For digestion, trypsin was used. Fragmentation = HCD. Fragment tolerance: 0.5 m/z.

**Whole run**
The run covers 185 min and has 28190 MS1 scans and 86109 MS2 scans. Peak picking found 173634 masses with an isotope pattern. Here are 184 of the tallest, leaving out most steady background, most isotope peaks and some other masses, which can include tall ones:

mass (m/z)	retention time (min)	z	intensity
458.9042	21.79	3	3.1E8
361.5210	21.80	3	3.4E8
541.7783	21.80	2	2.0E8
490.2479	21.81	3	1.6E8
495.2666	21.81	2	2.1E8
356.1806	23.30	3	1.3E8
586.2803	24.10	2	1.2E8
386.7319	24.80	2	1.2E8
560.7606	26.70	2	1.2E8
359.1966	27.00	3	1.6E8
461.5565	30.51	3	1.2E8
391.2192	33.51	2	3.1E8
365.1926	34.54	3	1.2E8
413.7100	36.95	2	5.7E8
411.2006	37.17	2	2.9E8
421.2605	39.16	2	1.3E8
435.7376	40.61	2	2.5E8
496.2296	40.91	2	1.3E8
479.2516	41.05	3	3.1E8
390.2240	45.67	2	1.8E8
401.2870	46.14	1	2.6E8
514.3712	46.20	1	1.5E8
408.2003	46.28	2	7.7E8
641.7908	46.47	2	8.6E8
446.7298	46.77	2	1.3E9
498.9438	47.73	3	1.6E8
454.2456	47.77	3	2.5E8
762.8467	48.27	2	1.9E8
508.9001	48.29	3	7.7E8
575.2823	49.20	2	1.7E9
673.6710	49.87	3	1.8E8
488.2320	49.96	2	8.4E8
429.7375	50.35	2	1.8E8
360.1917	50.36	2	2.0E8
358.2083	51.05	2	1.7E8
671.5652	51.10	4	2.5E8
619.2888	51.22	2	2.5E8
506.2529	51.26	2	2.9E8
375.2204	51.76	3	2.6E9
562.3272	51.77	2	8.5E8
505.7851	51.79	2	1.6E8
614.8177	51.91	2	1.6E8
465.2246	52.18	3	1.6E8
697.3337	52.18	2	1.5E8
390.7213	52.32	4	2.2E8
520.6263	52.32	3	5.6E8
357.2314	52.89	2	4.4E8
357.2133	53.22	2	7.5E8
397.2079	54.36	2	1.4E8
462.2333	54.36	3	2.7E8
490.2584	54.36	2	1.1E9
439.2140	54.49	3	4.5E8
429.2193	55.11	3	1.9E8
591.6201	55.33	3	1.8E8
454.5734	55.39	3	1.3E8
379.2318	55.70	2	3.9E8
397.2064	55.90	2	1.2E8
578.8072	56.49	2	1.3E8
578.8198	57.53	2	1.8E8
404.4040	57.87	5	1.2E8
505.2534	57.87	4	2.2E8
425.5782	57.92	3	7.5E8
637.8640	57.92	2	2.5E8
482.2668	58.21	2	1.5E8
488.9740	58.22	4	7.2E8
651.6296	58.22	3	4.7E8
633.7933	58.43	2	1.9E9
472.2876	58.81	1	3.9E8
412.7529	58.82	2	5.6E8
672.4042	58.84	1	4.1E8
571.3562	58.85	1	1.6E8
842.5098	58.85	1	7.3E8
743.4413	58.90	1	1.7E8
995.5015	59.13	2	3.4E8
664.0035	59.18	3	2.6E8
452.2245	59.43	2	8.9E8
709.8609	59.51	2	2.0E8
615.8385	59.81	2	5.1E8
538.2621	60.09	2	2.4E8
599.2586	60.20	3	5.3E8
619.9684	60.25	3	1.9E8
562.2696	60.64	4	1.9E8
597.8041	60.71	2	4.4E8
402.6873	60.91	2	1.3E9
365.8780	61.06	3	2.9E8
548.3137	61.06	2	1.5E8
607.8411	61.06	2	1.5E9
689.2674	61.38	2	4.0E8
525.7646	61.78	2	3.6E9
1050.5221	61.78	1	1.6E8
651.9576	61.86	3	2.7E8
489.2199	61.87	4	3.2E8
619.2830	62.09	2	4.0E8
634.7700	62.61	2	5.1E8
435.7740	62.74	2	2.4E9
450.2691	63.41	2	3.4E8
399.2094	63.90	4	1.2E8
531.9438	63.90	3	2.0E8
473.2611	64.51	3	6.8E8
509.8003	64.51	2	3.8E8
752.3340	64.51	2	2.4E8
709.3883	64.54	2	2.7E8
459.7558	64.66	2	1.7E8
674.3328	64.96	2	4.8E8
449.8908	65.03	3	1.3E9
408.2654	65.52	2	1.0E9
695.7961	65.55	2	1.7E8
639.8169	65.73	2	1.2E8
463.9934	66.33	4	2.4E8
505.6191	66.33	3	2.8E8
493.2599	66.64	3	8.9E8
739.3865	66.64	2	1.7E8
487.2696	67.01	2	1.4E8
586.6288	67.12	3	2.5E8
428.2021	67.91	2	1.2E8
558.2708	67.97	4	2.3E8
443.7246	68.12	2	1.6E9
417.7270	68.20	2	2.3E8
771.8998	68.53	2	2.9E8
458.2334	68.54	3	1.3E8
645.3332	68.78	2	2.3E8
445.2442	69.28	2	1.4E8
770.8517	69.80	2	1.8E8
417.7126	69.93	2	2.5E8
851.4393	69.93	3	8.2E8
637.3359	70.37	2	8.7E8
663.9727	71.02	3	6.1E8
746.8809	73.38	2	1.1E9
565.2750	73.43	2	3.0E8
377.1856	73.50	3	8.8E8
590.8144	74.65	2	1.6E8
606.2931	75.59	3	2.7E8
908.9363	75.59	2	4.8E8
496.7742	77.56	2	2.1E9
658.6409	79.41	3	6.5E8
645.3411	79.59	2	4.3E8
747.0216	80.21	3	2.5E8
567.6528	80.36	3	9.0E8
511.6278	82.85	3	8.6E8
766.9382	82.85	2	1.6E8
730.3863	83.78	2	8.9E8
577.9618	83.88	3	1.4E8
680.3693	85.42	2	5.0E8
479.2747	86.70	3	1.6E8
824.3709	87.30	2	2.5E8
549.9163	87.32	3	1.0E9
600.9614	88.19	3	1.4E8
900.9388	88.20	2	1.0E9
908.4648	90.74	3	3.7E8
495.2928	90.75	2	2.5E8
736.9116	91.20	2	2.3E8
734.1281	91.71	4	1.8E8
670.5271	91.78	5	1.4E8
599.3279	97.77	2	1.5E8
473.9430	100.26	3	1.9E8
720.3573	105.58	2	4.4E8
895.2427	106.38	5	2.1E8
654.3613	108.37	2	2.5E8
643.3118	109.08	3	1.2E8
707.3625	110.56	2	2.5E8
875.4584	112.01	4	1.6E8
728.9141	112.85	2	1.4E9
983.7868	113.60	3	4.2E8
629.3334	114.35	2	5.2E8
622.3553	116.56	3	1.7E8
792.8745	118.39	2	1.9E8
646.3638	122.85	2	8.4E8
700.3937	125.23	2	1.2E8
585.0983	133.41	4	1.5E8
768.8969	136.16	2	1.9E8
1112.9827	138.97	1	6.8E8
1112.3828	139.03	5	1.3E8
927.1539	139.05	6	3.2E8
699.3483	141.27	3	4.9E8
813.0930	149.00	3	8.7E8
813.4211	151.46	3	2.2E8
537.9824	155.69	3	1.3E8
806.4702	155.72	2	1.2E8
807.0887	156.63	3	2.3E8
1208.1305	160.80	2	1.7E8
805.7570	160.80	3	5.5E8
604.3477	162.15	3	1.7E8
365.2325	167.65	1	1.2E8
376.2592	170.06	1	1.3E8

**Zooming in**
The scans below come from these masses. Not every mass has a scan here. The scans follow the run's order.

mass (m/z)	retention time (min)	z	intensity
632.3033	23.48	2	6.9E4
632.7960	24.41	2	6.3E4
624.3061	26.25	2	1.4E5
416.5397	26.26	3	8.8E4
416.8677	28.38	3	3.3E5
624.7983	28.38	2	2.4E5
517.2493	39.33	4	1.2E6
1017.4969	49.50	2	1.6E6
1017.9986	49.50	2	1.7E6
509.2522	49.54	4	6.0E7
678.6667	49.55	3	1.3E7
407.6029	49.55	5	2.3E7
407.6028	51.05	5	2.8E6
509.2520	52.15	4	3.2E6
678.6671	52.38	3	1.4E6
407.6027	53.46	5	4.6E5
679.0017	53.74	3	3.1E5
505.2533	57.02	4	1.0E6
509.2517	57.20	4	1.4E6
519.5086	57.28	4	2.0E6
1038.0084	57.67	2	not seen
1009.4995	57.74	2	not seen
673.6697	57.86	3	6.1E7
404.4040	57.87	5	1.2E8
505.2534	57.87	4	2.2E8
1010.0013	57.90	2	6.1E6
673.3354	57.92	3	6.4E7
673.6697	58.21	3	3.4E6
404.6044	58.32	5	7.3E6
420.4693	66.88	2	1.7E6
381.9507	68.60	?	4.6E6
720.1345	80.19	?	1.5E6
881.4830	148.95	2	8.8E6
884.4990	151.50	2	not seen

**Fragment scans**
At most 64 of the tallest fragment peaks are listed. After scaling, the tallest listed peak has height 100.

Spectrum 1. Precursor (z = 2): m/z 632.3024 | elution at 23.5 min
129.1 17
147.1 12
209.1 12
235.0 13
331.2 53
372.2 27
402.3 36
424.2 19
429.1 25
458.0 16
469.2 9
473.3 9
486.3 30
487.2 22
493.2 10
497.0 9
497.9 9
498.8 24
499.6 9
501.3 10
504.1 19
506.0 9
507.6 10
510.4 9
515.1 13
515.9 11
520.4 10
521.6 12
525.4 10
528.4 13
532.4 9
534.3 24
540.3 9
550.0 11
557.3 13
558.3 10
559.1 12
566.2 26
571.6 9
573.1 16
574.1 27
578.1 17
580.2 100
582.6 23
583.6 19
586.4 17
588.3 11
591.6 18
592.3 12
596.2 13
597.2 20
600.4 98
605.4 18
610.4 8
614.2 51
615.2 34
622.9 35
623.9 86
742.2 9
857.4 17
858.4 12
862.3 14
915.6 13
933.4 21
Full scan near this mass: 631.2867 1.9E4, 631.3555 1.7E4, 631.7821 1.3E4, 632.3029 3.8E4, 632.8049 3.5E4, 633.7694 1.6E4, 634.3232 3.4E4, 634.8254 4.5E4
Top candidate: M(ox)SNGNDKVAPSK
Assignment confidence: near certain, 99%
Fragment ions: 147.1 (y1+ +K); 331.2 (y3+ +PS); 402.3 (y4+ +A); 501.3 (y5+ +V); 915.6 (y9+); 235.0 (b2+ +M(ox)S); 520.4 (b5+ +NGN); 862.3 (b8+ +DKV); 933.4 (b9+ +A); 129.1 (y1-H2O+); 622.9 (p-H2O++)

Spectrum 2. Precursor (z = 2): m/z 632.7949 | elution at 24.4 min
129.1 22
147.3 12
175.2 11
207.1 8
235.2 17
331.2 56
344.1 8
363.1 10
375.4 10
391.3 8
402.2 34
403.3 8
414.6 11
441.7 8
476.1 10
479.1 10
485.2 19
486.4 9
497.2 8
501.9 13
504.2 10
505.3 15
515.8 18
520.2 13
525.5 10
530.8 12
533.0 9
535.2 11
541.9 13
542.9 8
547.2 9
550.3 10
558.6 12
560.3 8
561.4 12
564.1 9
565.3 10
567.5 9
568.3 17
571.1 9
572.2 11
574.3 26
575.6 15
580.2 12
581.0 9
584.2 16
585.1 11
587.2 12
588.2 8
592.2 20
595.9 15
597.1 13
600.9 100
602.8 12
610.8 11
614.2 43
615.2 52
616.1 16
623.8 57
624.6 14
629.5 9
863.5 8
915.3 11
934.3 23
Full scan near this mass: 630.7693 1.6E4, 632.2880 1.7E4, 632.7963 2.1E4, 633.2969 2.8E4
Compared with scan 1, this peptide measures about 0.98 Da heavier. Shared peaks include scan 1's b2+, y1+, y3+, y4+ and y9+.
Top candidate: M(ox)SN(deam)GNDKVAPSK
Assignment confidence: very likely, 90%
Next best: M(ox)SNGN(deam)DKVAPSK [long shot, 5%]
Fragment ions (best match): 147.3 (y1+ +K); 331.2 (y3+ +PS); 402.2 (y4+ +A); 629.5 (y6+ +KV); 915.3 (y9+ +GND); 515.8 (y10++ +N(deam)); 235.2 (b2+ +M(ox)S); 863.5 (b8+); 934.3 (b9+ +A); 129.1 (y1-H2O+); 504.2 (b5-NH3+); 207.1 (a2+); 623.8 (p-H2O++); 403.3 (y4+ M+1)

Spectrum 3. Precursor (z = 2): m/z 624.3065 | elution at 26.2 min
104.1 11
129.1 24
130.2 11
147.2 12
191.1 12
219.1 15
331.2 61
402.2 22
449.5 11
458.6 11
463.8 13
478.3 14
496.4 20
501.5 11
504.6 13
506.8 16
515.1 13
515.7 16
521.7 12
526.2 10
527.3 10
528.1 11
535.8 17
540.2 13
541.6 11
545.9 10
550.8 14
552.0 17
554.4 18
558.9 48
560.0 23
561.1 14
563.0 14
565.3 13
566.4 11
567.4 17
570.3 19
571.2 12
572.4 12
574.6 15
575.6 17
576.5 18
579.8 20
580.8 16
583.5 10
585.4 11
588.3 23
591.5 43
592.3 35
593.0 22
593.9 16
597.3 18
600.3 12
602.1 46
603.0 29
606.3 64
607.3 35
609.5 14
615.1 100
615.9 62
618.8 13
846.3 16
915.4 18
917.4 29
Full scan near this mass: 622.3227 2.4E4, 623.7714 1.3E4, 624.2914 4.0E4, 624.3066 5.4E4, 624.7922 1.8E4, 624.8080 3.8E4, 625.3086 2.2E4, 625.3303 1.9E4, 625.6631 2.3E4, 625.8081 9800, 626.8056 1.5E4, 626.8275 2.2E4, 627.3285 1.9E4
Against scan 1, the neutral mass is about 15.99 Da lighter. Shared peaks include that scan's y1+, y3+, y4+ and y9+. Shifted by that mass: scan 1's b2+ to 219.1, b8+ to 846.3, b9+ to 917.4.
Top candidate: MSNGNDKVAPSK
Assignment confidence: near certain, 99%
Fragment ions: 147.2 (y1+ +K); 331.2 (y3+ +PS); 402.2 (y4+ +A); 915.4 (y9+); 558.9 (y11++ +SN); 219.1 (b2+ +MS); 846.3 (b8+); 917.4 (b9+ +A); 129.1 (y1-H2O+); 602.1 (b6-NH3+); 191.1 (a2+); 615.1 (p-H2O++)

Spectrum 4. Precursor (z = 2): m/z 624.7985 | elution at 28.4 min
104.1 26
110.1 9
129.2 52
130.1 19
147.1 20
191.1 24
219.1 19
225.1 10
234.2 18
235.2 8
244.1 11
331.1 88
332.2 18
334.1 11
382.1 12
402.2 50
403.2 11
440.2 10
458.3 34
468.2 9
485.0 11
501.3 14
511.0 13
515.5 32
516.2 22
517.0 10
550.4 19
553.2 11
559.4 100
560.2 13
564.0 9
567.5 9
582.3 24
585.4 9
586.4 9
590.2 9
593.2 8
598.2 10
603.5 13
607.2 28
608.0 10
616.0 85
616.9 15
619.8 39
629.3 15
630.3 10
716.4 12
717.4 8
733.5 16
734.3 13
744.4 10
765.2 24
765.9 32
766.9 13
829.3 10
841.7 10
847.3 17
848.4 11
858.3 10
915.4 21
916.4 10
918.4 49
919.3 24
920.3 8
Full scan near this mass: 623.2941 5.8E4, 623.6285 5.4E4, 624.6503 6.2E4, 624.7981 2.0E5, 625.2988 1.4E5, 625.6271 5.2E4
Compared with scan 3, the neutral mass is about 0.98 Da heavier. Recurring here: scan 3's b2+, y1+, y3+, y4+, y9+ and y11++.
Top candidate: MSN(deam)GNDKVAPSK
Assignment confidence: near certain, 99%
Fragment ions: 147.1 (y1+ +K); 234.2 (y2+ +S); 331.1 (y3+ +P); 402.2 (y4+ +A); 501.3 (y5+ +V); 629.3 (y6+ +K); 744.4 (y7+ +D); 858.3 (y8+ +N); 915.4 (y9+ +G); 458.3 (y9++); 515.5 (y10++ +N(deam)); 559.4 (y11++ +S); 219.1 (b2+ +MS); 334.1 (b3+ +N(deam)); 847.3 (b8+); 918.4 (b9+ +A); 829.3 (b8-H2O+); 191.1 (a2+); 616.0 (p-H2O++); 403.2 (y4+ M+1); 848.4 (b8+ M+1); 916.4 (y9+ M+1); 919.3 (b9+ M+1)

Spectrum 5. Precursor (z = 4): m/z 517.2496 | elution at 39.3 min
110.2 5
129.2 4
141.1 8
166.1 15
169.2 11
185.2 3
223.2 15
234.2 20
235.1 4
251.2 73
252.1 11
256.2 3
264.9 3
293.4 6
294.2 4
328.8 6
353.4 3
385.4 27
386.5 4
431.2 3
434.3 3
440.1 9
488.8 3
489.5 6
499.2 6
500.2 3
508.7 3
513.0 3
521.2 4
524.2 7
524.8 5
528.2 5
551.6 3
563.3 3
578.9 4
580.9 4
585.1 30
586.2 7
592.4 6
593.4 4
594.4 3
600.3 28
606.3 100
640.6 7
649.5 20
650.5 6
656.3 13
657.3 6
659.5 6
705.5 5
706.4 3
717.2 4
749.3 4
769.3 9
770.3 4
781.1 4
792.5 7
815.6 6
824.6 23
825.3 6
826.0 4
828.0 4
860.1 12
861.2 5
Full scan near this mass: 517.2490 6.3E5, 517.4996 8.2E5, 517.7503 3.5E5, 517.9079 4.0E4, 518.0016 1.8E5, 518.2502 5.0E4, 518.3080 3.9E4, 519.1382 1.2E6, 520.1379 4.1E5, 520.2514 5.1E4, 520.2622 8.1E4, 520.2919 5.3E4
Top candidate: unassigned

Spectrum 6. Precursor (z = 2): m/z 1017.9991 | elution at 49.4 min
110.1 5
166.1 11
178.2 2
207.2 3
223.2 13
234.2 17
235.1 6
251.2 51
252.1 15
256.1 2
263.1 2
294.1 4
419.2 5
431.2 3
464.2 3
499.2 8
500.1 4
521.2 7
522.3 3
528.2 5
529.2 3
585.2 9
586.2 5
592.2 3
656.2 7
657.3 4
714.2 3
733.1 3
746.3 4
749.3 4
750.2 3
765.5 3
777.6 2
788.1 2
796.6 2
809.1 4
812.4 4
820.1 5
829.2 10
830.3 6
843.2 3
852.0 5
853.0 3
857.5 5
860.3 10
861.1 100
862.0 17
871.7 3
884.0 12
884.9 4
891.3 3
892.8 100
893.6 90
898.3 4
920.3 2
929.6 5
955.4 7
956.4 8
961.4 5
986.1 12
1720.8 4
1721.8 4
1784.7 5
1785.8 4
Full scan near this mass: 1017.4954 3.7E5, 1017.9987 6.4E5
Top candidate: LHPASGADSKDWLAGPHM(ox)K as its M+1 isotope
Assignment confidence: near certain, 99%
Fragment ions: 294.1 (y2+ +M(ox)K); 431.2 (y3+ +H); 528.2 (y4+ +P); 585.2 (y5+ +G); 656.2 (y6+ +A); 955.4 (y8+ +WL); 892.8 (y17++); 251.2 (b2+ +LH); 419.2 (b4+ +PA); 749.3 (b8+); 234.2 (b2-NH3+); 223.2 (a2+); 110.1 (immonium H)

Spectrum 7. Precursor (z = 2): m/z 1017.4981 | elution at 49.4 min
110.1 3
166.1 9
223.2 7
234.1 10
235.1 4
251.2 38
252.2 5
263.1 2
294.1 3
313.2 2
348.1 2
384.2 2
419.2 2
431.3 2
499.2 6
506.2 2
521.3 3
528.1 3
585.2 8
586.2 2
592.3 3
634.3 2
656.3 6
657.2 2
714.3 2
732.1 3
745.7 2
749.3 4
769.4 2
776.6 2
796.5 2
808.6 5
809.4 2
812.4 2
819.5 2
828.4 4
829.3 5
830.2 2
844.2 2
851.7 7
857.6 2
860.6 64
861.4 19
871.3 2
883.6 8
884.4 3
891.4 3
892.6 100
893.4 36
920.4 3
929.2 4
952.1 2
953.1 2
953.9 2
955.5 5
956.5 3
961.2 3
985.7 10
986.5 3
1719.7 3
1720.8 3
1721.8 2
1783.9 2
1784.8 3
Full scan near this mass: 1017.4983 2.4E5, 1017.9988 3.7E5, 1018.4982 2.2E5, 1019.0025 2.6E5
Top candidate: LHPASGADSKDWLAGPHM(ox)K
Assignment confidence: near certain, 99%
Fragment ions: 294.1 (y2+ +M(ox)K); 431.3 (y3+ +H); 528.1 (y4+ +P); 585.2 (y5+ +G); 656.3 (y6+ +A); 769.4 (y7+ +L); 955.5 (y8+ +W); 892.6 (y17++); 961.2 (y18++ +H); 251.2 (b2+ +LH); 419.2 (b4+ +PA); 506.2 (b5+ +S); 634.3 (b7+ +GA); 749.3 (b8+ +D); 883.6 (y17-H2O++); 234.1 (b2-NH3+); 223.2 (a2+); 110.1 (immonium H); 586.2 (y5+ M+1); 657.2 (y6+ M+1); 956.5 (y8+ M+1)

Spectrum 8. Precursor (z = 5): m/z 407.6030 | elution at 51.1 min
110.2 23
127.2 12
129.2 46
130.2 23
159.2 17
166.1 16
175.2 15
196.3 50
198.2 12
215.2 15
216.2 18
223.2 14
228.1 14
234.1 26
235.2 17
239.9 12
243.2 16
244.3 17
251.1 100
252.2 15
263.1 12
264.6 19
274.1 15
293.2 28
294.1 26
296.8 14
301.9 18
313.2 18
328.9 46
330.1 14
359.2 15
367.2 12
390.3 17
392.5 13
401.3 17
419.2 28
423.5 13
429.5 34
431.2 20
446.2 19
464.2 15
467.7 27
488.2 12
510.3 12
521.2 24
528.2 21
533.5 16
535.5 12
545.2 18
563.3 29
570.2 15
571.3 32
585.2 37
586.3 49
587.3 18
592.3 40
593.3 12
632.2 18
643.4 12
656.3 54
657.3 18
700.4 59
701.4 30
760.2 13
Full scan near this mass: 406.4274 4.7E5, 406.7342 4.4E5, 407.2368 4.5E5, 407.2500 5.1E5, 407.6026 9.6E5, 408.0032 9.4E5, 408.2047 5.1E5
Same neutral mass as scan 7, in a different charge state, but 2 min later. The peaks in common include that scan's b2+, b4+, y2+, y3+, y4+, y5+ and y6+.
Top candidate: LHPASGADSKDWLAGPHM(ox)K
Assignment confidence: near certain, 99%
Fragment ions: 294.1 (y2+ +M(ox)K); 431.2 (y3+ +H); 216.2 (y3++); 528.2 (y4+ +P); 585.2 (y5+ +G); 656.3 (y6+ +A); 328.9 (y6++); 643.4 (y11++); 429.5 (y11+++); 251.1 (b2+ +LH); 419.2 (b4+ +PA); 563.3 (b6+ +SG); 545.2 (b6-H2O+); 110.2 (immonium H); 159.2 (immonium W); 657.3 (y6+ M+1)

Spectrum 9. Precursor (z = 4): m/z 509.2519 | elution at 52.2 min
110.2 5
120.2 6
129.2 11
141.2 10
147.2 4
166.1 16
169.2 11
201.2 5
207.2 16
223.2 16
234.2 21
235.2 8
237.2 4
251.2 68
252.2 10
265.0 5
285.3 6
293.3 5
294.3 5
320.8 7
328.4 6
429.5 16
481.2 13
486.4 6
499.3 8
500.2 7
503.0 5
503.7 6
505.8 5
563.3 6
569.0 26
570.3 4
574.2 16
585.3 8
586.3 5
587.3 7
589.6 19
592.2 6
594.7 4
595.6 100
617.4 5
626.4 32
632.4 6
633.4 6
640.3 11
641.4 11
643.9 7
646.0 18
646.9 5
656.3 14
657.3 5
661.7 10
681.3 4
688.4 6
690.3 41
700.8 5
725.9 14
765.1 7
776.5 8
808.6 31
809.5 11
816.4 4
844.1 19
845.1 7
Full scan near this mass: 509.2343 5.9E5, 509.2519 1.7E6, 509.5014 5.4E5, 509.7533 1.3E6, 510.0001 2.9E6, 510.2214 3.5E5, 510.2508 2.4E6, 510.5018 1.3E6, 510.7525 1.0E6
Same neutral mass as scan 8, in a different charge state. Recurring here: scan 8's b2+, b6+, y5+, y6+ and y11+++.
Top candidate: LHPASGADSKDWLAGPHM(ox)K
Assignment confidence: near certain, 99%
Fragment ions: 147.2 (y1+ +K); 585.3 (y5+); 656.3 (y6+ +A); 429.5 (y11+++); 700.8 (y12++ +D); 765.1 (y14++ +GA); 808.6 (y15++ +S); 844.1 (y16++ +A); 595.6 (y17+++ +P); 251.2 (b2+ +LH); 563.3 (b6+); 633.4 (b12++); 690.3 (b13++ +L); 129.2 (y1-H2O+); 223.2 (a2+); 110.2 (immonium H); 657.3 (y6+ M+1)

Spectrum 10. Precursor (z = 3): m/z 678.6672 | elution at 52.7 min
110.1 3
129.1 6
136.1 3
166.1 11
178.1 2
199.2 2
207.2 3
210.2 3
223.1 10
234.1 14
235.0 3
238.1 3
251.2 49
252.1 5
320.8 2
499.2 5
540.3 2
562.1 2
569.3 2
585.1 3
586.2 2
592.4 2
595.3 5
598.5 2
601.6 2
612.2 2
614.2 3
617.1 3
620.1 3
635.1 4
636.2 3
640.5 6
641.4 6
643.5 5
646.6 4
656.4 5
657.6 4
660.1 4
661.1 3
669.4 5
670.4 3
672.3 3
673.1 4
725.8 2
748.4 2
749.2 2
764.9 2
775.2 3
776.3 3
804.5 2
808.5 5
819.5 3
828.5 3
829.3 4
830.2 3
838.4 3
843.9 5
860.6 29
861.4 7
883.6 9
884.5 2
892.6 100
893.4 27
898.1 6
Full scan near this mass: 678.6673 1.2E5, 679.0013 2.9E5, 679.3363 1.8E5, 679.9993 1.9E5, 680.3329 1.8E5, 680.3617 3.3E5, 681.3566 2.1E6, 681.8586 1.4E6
The same neutral mass as scan 8, at another charge, but 2 min later. Shared peaks include scan 8's b2+, y5+, y6+ and y11++.
Top candidate: LHPASGADSKDWLAGPHM(ox)K
Assignment confidence: very likely, 85%
Next best: none of these [long shot, 15%]
Fragment ions: 585.1 (y5+); 656.4 (y6+ +A); 643.5 (y11++); 764.9 (y14++ +GAD); 843.9 (y16++ +AS); 892.6 (y17++ +P); 251.2 (b2+ +LH); 883.6 (y17-H2O++); 234.1 (b2-NH3+); 223.1 (a2+); 110.1 (immonium H)

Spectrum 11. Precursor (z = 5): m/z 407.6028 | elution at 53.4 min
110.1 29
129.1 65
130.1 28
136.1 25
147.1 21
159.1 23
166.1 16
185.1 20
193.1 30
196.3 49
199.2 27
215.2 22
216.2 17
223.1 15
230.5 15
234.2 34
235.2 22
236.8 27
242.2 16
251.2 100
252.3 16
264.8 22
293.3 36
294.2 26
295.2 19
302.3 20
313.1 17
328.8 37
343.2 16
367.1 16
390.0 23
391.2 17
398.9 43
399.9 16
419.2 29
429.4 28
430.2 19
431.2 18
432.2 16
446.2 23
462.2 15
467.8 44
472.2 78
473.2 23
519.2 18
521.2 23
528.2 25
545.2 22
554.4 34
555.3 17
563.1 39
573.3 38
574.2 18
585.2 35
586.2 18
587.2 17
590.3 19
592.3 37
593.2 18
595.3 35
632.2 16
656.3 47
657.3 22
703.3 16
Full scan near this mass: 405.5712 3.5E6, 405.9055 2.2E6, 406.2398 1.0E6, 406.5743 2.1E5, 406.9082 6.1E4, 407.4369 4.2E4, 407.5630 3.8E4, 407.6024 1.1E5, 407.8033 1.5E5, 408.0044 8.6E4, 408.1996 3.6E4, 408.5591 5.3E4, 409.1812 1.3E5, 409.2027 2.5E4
Same neutral mass as scan 9, at another charge. Shared peaks include that scan's b2+, y1+, y5+, y6+ and y17+++.
Top candidate: LHPASGADSKDWLAGPHM(ox)K
Assignment confidence: near certain, 99%
Fragment ions: 147.1 (y1+ +K); 431.2 (y3+ +HM(ox)); 528.2 (y4+ +P); 585.2 (y5+ +G); 293.3 (y5++); 656.3 (y6+ +A); 328.8 (y6++); 467.8 (y12+++); 595.3 (y17+++); 251.2 (b2+ +LH); 419.2 (b4+ +PA); 129.1 (y1-H2O+); 545.2 (b6-H2O+); 223.1 (a2+); 563.1 (y16+++ or b6+); 110.1 (immonium H); 159.1 (immonium W); 586.2 (y5+ M+1); 657.3 (y6+ M+1)

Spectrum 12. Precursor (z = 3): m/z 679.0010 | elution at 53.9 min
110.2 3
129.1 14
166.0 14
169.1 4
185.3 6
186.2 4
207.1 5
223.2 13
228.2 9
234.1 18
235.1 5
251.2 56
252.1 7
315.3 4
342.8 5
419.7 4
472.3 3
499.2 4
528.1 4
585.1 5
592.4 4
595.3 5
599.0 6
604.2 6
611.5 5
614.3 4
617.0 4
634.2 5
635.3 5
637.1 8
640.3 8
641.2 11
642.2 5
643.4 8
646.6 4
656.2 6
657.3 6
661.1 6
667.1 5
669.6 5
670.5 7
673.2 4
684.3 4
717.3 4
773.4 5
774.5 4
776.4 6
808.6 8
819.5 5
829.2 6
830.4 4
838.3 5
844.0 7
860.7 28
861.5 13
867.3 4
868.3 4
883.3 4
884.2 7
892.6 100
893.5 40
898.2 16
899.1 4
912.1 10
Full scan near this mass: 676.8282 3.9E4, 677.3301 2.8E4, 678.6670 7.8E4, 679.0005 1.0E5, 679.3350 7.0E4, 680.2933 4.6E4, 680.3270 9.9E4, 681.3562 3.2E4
Top candidate: LHPASGADSKDWLAGPHM(ox)K as its M+1 isotope
Assignment confidence: very likely, 85%
Next best: none of these [long shot, 15%]
Fragment ions: 656.2 (y6+); 643.4 (y11++); 844.0 (y16++); 892.6 (y17++ +P); 641.2 (y18+++ +H); 251.2 (b2+ +LH); 129.1 (y1-H2O+); 234.1 (b2-NH3+); 223.2 (a2+); 110.2 (immonium H)

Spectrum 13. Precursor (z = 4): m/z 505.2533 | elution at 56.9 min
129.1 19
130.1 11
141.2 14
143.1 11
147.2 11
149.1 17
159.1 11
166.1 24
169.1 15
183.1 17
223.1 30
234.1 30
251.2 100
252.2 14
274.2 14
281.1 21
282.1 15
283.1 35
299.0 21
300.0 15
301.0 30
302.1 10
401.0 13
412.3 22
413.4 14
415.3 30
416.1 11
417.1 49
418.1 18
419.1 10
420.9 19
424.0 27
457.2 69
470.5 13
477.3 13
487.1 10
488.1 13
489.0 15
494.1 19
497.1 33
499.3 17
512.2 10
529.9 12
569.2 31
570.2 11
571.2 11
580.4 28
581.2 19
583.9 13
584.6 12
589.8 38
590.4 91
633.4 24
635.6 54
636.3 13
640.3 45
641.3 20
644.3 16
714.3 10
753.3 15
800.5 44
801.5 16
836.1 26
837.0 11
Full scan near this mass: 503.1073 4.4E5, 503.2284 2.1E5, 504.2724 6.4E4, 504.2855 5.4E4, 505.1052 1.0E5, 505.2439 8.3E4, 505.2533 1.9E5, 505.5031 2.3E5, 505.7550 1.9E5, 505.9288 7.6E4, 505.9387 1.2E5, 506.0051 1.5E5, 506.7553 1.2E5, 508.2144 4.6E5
Compared with scan 11, this peptide measures about 15.99 Da lighter. The peaks in common include that scan's b2+ and y1+. Shifted by that mass: scan 11's y3+ to 415.3, y4+ to 512.2, y5+ to 569.2, y6+ to 640.3.
Top candidate: LHPASGADSKDWLAGPHMK
Assignment confidence: near certain, 99%
Fragment ions: 147.2 (y1+ +K); 415.3 (y3+ +HM); 512.2 (y4+ +P); 569.2 (y5+ +G); 640.3 (y6+ +A); 753.3 (y7+ +L); 635.6 (y11++); 800.5 (y15++); 836.1 (y16++ +A); 251.2 (b2+ +LH); 633.4 (b12++); 223.1 (a2+); 159.1 (immonium W); 416.1 (y3+ M+1); 570.2 (y5+ M+1); 641.3 (y6+ M+1)

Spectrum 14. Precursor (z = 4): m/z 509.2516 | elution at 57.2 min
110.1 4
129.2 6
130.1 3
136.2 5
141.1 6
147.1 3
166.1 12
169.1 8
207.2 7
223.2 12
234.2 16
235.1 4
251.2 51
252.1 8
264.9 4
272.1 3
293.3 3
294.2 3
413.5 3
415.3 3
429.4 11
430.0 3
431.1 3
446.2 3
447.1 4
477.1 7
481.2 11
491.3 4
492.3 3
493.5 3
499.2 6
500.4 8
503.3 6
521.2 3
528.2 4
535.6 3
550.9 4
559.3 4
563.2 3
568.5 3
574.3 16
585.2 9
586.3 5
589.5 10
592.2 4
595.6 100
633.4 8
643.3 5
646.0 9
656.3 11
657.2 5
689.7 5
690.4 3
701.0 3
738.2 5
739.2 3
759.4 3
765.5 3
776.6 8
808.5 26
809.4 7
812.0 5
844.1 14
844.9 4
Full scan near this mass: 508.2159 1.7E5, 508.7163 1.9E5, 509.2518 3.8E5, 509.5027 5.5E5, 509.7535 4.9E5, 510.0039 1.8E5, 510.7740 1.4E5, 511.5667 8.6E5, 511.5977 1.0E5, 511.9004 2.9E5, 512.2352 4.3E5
The same neutral mass as scan 11, in a different charge state, but 4 min later. Shared peaks include that scan's b2+, y1+, y3+, y4+, y5+, y6+ and y17+++.
Top candidate: LHPASGADSKDWLAGPHM(ox)K
Assignment confidence: near certain, 99%
Fragment ions: 147.1 (y1+ +K); 431.1 (y3+ +HM(ox)); 528.2 (y4+ +P); 585.2 (y5+ +G); 656.3 (y6+ +A); 643.3 (y11++); 429.4 (y11+++); 808.5 (y15++); 844.1 (y16++ +A); 595.6 (y17+++ +P); 251.2 (b2+ +LH); 563.2 (b6+); 589.5 (y17-H2O+++); 223.2 (a2+); 110.1 (immonium H); 657.2 (y6+ M+1)

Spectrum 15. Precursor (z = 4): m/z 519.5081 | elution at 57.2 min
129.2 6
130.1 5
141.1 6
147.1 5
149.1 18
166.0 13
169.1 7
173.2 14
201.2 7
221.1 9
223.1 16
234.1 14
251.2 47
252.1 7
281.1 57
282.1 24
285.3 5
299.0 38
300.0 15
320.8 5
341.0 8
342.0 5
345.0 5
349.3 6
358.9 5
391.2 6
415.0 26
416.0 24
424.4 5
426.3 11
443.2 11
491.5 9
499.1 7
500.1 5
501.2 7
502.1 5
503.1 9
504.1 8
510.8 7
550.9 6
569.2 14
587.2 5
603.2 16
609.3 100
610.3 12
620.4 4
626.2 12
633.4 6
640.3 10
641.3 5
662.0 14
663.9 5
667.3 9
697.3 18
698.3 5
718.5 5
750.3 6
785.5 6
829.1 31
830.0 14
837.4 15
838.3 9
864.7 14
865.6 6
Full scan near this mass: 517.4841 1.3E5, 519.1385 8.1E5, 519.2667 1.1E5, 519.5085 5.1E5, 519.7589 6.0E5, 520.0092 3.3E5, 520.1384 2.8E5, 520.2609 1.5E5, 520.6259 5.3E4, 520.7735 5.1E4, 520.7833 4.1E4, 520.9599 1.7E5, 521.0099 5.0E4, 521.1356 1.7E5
Top candidate: not identified

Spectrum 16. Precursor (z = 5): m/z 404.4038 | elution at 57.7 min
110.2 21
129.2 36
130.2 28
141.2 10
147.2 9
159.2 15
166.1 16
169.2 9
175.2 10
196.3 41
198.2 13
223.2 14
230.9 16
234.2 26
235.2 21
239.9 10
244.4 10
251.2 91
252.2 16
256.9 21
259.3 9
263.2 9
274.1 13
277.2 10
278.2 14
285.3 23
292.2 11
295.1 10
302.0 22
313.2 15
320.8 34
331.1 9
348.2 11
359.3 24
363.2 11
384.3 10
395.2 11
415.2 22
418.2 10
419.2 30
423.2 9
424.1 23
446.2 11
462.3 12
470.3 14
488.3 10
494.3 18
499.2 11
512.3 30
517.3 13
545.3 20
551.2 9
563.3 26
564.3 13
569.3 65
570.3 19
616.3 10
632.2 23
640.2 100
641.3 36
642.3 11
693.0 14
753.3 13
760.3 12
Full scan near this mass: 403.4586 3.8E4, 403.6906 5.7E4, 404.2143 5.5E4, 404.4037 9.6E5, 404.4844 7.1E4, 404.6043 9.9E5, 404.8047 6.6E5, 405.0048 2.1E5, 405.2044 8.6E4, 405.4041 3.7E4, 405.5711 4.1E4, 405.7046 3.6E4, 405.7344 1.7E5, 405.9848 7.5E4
The same neutral mass as scan 13, at another charge. The peaks in common include scan 13's b2+, y1+, y3+, y4+, y5+, y6+ and y7+.
Top candidate: LHPASGADSKDWLAGPHMK
Assignment confidence: near certain, 99%
Fragment ions: 147.2 (y1+ +K); 278.2 (y2+ +M); 415.2 (y3+ +H); 512.3 (y4+ +P); 569.3 (y5+ +G); 640.2 (y6+ +A); 320.8 (y6++); 753.3 (y7+ +L); 693.0 (y12++); 251.2 (b2+ +LH); 348.2 (b3+ +P); 419.2 (b4+ +A); 563.3 (b6+ +SG); 129.2 (y1-H2O+); 494.3 (y4-H2O+); 551.2 (y5-H2O+); 488.3 (b5-H2O+); 545.3 (b6-H2O+); 616.3 (b7-H2O+); 110.2 (immonium H); 159.2 (immonium W); 564.3 (b6+ M+1); 570.3 (y5+ M+1); 641.3 (y6+ M+1)

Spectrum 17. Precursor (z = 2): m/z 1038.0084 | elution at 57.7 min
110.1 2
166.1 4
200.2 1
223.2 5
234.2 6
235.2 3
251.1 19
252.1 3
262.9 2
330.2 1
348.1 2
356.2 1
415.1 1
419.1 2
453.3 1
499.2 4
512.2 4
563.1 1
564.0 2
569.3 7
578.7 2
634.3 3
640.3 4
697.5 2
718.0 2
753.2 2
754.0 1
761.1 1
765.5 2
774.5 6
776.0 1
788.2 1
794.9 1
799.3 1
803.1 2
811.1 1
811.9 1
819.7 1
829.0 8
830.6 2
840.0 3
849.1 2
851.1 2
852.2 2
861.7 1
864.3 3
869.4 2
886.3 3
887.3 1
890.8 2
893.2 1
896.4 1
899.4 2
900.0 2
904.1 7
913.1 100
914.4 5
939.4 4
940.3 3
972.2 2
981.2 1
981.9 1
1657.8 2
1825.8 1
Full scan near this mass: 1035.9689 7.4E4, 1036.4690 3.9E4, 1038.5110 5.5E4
Top candidate: LHPASGADSK(cam)DWLAGPHMK
Assignment confidence: toss-up, 45%
Next best: LHPASGAD(cam)SKDWLAGPHMK [long shot, 20%]; none of these [long shot, 35%]
Fragment ions (best match): 512.2 (y4+); 569.3 (y5+ +G); 640.3 (y6+ +A); 939.4 (y8+ +WL); 829.0 (y15++); 864.3 (y16++ +A); 913.1 (y17++ +P); 251.1 (b2+ +LH); 419.1 (b4+ +PA); 634.3 (b7+ +SGA); 904.1 (y17-H2O++); 330.2 (b3-H2O+); 223.2 (a2+); 940.3 (y8+ M+1)

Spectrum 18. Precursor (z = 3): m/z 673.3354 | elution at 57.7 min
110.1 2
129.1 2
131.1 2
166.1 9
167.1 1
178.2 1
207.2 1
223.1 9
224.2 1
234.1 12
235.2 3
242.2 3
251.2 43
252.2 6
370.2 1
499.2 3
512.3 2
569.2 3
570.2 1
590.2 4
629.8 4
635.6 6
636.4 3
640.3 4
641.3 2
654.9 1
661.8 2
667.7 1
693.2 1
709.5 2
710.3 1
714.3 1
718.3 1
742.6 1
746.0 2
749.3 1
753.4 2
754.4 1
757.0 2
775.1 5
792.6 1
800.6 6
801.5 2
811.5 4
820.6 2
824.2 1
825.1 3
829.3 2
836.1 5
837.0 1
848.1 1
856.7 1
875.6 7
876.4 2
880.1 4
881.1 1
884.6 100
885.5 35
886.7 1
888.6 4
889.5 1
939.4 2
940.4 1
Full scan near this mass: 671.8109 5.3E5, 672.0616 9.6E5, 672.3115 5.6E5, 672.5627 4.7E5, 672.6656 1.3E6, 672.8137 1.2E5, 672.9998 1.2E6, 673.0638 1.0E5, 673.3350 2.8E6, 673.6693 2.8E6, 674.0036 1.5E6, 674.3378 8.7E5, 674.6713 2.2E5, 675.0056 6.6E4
The same neutral mass as scan 13, in a different charge state. The peaks in common include scan 13's b2+, y5+, y6+, y7+ and y15++.
Top candidate: LHPASGADSKDWLAGPHMK
Assignment confidence: near certain, 99%
Fragment ions: 569.2 (y5+); 640.3 (y6+ +A); 753.4 (y7+ +L); 939.4 (y8+ +W); 800.6 (y15++); 884.6 (y17++ +PA); 251.2 (b2+ +LH); 234.1 (b2-NH3+); 223.1 (a2+); 110.1 (immonium H); 570.2 (y5+ M+1); 641.3 (y6+ M+1); 754.4 (y7+ M+1); 940.4 (y8+ M+1)

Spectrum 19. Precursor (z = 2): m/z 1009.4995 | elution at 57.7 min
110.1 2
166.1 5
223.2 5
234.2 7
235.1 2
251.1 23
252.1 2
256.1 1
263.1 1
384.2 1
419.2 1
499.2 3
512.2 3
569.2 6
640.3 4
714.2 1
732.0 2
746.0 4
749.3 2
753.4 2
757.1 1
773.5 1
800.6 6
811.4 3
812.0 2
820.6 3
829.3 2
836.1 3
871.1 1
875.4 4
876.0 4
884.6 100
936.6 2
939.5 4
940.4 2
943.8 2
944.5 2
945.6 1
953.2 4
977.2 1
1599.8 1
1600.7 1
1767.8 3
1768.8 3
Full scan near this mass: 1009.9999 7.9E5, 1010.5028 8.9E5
Same neutral mass as scan 18, in a different charge state and at about the same time. Recurring here: scan 18's b2+, y5+, y6+, y7+, y8+, y15++ and y17++.
Top candidate: LHPASGADSKDWLAGPHMK
Assignment confidence: near certain, 99%
Fragment ions: 512.2 (y4+); 569.2 (y5+ +G); 640.3 (y6+ +A); 753.4 (y7+ +L); 939.5 (y8+ +W); 800.6 (y15++); 836.1 (y16++ +A); 1767.8 (y17+ +P); 884.6 (y17++); 953.2 (y18++ +H); 251.1 (b2+ +LH); 419.2 (b4+ +PA); 749.3 (b8+); 875.4 (y17-H2O++); 234.2 (b2-NH3+); 223.2 (a2+); 110.1 (immonium H); 940.4 (y8+ M+1); 1768.8 (y17+ M+1)

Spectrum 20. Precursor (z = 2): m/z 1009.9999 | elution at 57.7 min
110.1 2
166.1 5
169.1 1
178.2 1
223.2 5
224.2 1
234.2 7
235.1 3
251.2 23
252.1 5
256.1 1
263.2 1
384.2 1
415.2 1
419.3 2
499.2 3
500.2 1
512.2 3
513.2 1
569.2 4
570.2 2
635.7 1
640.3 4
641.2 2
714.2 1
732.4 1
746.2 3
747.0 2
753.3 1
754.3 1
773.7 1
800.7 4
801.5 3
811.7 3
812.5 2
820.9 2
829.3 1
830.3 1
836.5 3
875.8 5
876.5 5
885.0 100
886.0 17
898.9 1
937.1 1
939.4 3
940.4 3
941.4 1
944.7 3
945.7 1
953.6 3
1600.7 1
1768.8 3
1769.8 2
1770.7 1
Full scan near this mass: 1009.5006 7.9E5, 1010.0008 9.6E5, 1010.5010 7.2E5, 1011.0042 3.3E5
Top candidate: LHPASGADSKDWLAGPHMK as its M+1 isotope
Assignment confidence: near certain, 99%
Fragment ions: 415.2 (y3+ +HMK); 512.2 (y4+ +P); 569.2 (y5+ +G); 640.3 (y6+ +A); 753.3 (y7+ +L); 939.4 (y8+ +W); 251.2 (b2+ +LH); 836.5 (b9+); 234.2 (b2-NH3+); 223.2 (a2+)

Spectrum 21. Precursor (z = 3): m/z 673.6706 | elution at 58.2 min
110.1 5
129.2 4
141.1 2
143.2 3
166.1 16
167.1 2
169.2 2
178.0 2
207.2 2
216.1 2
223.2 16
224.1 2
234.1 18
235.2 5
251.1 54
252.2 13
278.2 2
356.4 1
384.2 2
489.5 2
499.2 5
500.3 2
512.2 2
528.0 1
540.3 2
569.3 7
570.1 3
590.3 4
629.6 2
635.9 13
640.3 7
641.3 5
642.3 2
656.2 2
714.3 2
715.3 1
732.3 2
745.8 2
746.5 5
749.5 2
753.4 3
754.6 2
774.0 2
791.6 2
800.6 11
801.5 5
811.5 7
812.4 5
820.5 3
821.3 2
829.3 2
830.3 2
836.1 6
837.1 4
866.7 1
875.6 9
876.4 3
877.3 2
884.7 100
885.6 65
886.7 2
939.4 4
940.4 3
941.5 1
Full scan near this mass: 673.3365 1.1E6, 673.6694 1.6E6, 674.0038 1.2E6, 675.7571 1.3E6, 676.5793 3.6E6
Top candidate: LHPASGADSKDWLAGPHMK as its M+1 isotope
Assignment confidence: near certain, 99%
Fragment ions: 278.2 (y2+ +MK); 512.2 (y4+ +PH); 569.3 (y5+ +G); 640.3 (y6+ +A); 753.4 (y7+ +L); 939.4 (y8+ +W); 800.6 (y15++); 884.7 (y17++ +PA); 251.1 (b2+ +LH); 540.3 (b11++); 875.6 (y17-H2O++); 234.1 (b2-NH3+); 223.2 (a2+); 110.1 (immonium H); 570.1 (y5+ M+1)

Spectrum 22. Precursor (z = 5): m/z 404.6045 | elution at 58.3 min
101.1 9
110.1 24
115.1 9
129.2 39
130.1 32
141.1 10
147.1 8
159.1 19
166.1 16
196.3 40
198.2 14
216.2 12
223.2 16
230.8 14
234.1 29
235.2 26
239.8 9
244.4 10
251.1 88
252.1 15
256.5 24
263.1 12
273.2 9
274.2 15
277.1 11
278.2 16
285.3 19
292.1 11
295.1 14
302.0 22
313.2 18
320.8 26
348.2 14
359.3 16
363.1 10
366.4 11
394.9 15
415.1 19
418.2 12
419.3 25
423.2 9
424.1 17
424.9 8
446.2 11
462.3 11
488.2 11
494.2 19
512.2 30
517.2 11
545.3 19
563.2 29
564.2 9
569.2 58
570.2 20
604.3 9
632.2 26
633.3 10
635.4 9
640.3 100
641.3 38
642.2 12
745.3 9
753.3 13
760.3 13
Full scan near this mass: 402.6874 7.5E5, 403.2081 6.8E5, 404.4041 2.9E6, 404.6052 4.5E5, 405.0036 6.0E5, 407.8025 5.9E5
Top candidate: LHPASGADSKDWLAGPHMK as its M+1 isotope
Assignment confidence: near certain, 99%
Fragment ions: 147.1 (y1+ +K); 278.2 (y2+ +M); 415.1 (y3+ +H); 512.2 (y4+ +P); 569.2 (y5+ +G); 285.3 (y5++); 640.3 (y6+ +A); 320.8 (y6++); 753.3 (y7+ +L); 635.4 (y11++); 251.1 (b2+ +LH); 348.2 (b3+ +P); 563.2 (b6+ +ASG); 494.2 (y4-H2O+); 488.2 (b5-H2O+); 545.3 (b6-H2O+); 110.1 (immonium H); 159.1 (immonium W); 564.2 (b6+ M+1); 570.2 (y5+ M+1); 641.3 (y6+ M+1)

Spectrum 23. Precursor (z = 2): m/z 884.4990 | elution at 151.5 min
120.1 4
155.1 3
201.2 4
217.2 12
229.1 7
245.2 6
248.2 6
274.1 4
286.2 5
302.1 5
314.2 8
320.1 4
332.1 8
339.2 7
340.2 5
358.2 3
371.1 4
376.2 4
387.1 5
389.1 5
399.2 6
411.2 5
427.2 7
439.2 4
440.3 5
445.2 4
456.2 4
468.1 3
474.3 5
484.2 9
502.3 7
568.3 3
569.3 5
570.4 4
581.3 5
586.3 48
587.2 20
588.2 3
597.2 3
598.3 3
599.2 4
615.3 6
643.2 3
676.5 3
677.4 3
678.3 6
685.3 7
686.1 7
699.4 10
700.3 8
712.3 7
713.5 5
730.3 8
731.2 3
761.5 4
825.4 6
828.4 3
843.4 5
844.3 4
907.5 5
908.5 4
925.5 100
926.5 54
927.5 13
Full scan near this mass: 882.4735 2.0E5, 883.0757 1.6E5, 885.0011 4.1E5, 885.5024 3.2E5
Top candidate: LDLGPFSLPELPLQTK
Assignment confidence: near certain, 99%
Fragment ions: 248.2 (y2+ +TK); 376.2 (y3+ +Q); 586.3 (y5+ +PL); 699.4 (y6+ +L); 828.4 (y7+ +E); 925.5 (y8+ +P); 229.1 (b2+ +LD); 399.2 (b4+ +LG); 643.2 (b6+ +PF); 730.3 (b7+ +S); 843.4 (b8+ +L); 358.2 (y3-H2O+); 568.3 (y5-H2O+); 569.3 (y5-NH3+); 907.5 (y8-H2O+); 712.3 (b7-H2O+); 825.4 (b8-H2O+); 201.2 (a2+); 314.2 (a3+); 371.1 (a4+); 468.1 (a5+); 615.3 (a6+); 120.1 (immonium F); 587.2 (y5+ M+1); 731.2 (b7+ M+1); 926.5 (y8+ M+1)

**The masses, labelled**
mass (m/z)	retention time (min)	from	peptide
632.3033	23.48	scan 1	M(ox)SNGNDKVAPSK
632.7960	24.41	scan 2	M(ox)SN(deam)GNDKVAPSK (site uncertain)
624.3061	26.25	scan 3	MSNGNDKVAPSK
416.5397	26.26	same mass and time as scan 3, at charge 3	MSNGNDKVAPSK
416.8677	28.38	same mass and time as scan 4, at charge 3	MSN(deam)GNDKVAPSK
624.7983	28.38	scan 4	MSN(deam)GNDKVAPSK
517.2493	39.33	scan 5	no label
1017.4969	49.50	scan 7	LHPASGADSKDWLAGPHM(ox)K
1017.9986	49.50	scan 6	LHPASGADSKDWLAGPHM(ox)K as its M+1 isotope
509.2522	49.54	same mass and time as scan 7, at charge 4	LHPASGADSKDWLAGPHM(ox)K
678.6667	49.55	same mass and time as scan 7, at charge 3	LHPASGADSKDWLAGPHM(ox)K
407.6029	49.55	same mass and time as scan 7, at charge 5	LHPASGADSKDWLAGPHM(ox)K
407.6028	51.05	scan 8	LHPASGADSKDWLAGPHM(ox)K
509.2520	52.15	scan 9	LHPASGADSKDWLAGPHM(ox)K
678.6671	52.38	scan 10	LHPASGADSKDWLAGPHM(ox)K
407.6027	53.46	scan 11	LHPASGADSKDWLAGPHM(ox)K
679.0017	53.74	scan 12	LHPASGADSKDWLAGPHM(ox)K as its M+1 isotope
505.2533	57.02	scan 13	LHPASGADSKDWLAGPHMK
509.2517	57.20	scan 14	LHPASGADSKDWLAGPHM(ox)K
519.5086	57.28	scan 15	no label
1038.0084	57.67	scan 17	LHPASGADSK(cam)DWLAGPHMK (only a guess)
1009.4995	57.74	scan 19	LHPASGADSKDWLAGPHMK
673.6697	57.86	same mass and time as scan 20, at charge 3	LHPASGADSKDWLAGPHMK as its M+1 isotope
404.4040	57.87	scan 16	LHPASGADSKDWLAGPHMK
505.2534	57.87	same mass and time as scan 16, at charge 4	LHPASGADSKDWLAGPHMK
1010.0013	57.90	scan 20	LHPASGADSKDWLAGPHMK as its M+1 isotope
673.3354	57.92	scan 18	LHPASGADSKDWLAGPHMK
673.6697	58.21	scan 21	LHPASGADSKDWLAGPHMK as its M+1 isotope
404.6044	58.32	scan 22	LHPASGADSKDWLAGPHMK as its M+1 isotope
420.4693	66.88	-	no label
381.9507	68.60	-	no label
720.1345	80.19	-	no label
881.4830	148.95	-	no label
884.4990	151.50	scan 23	LDLGPFSLPELPLQTK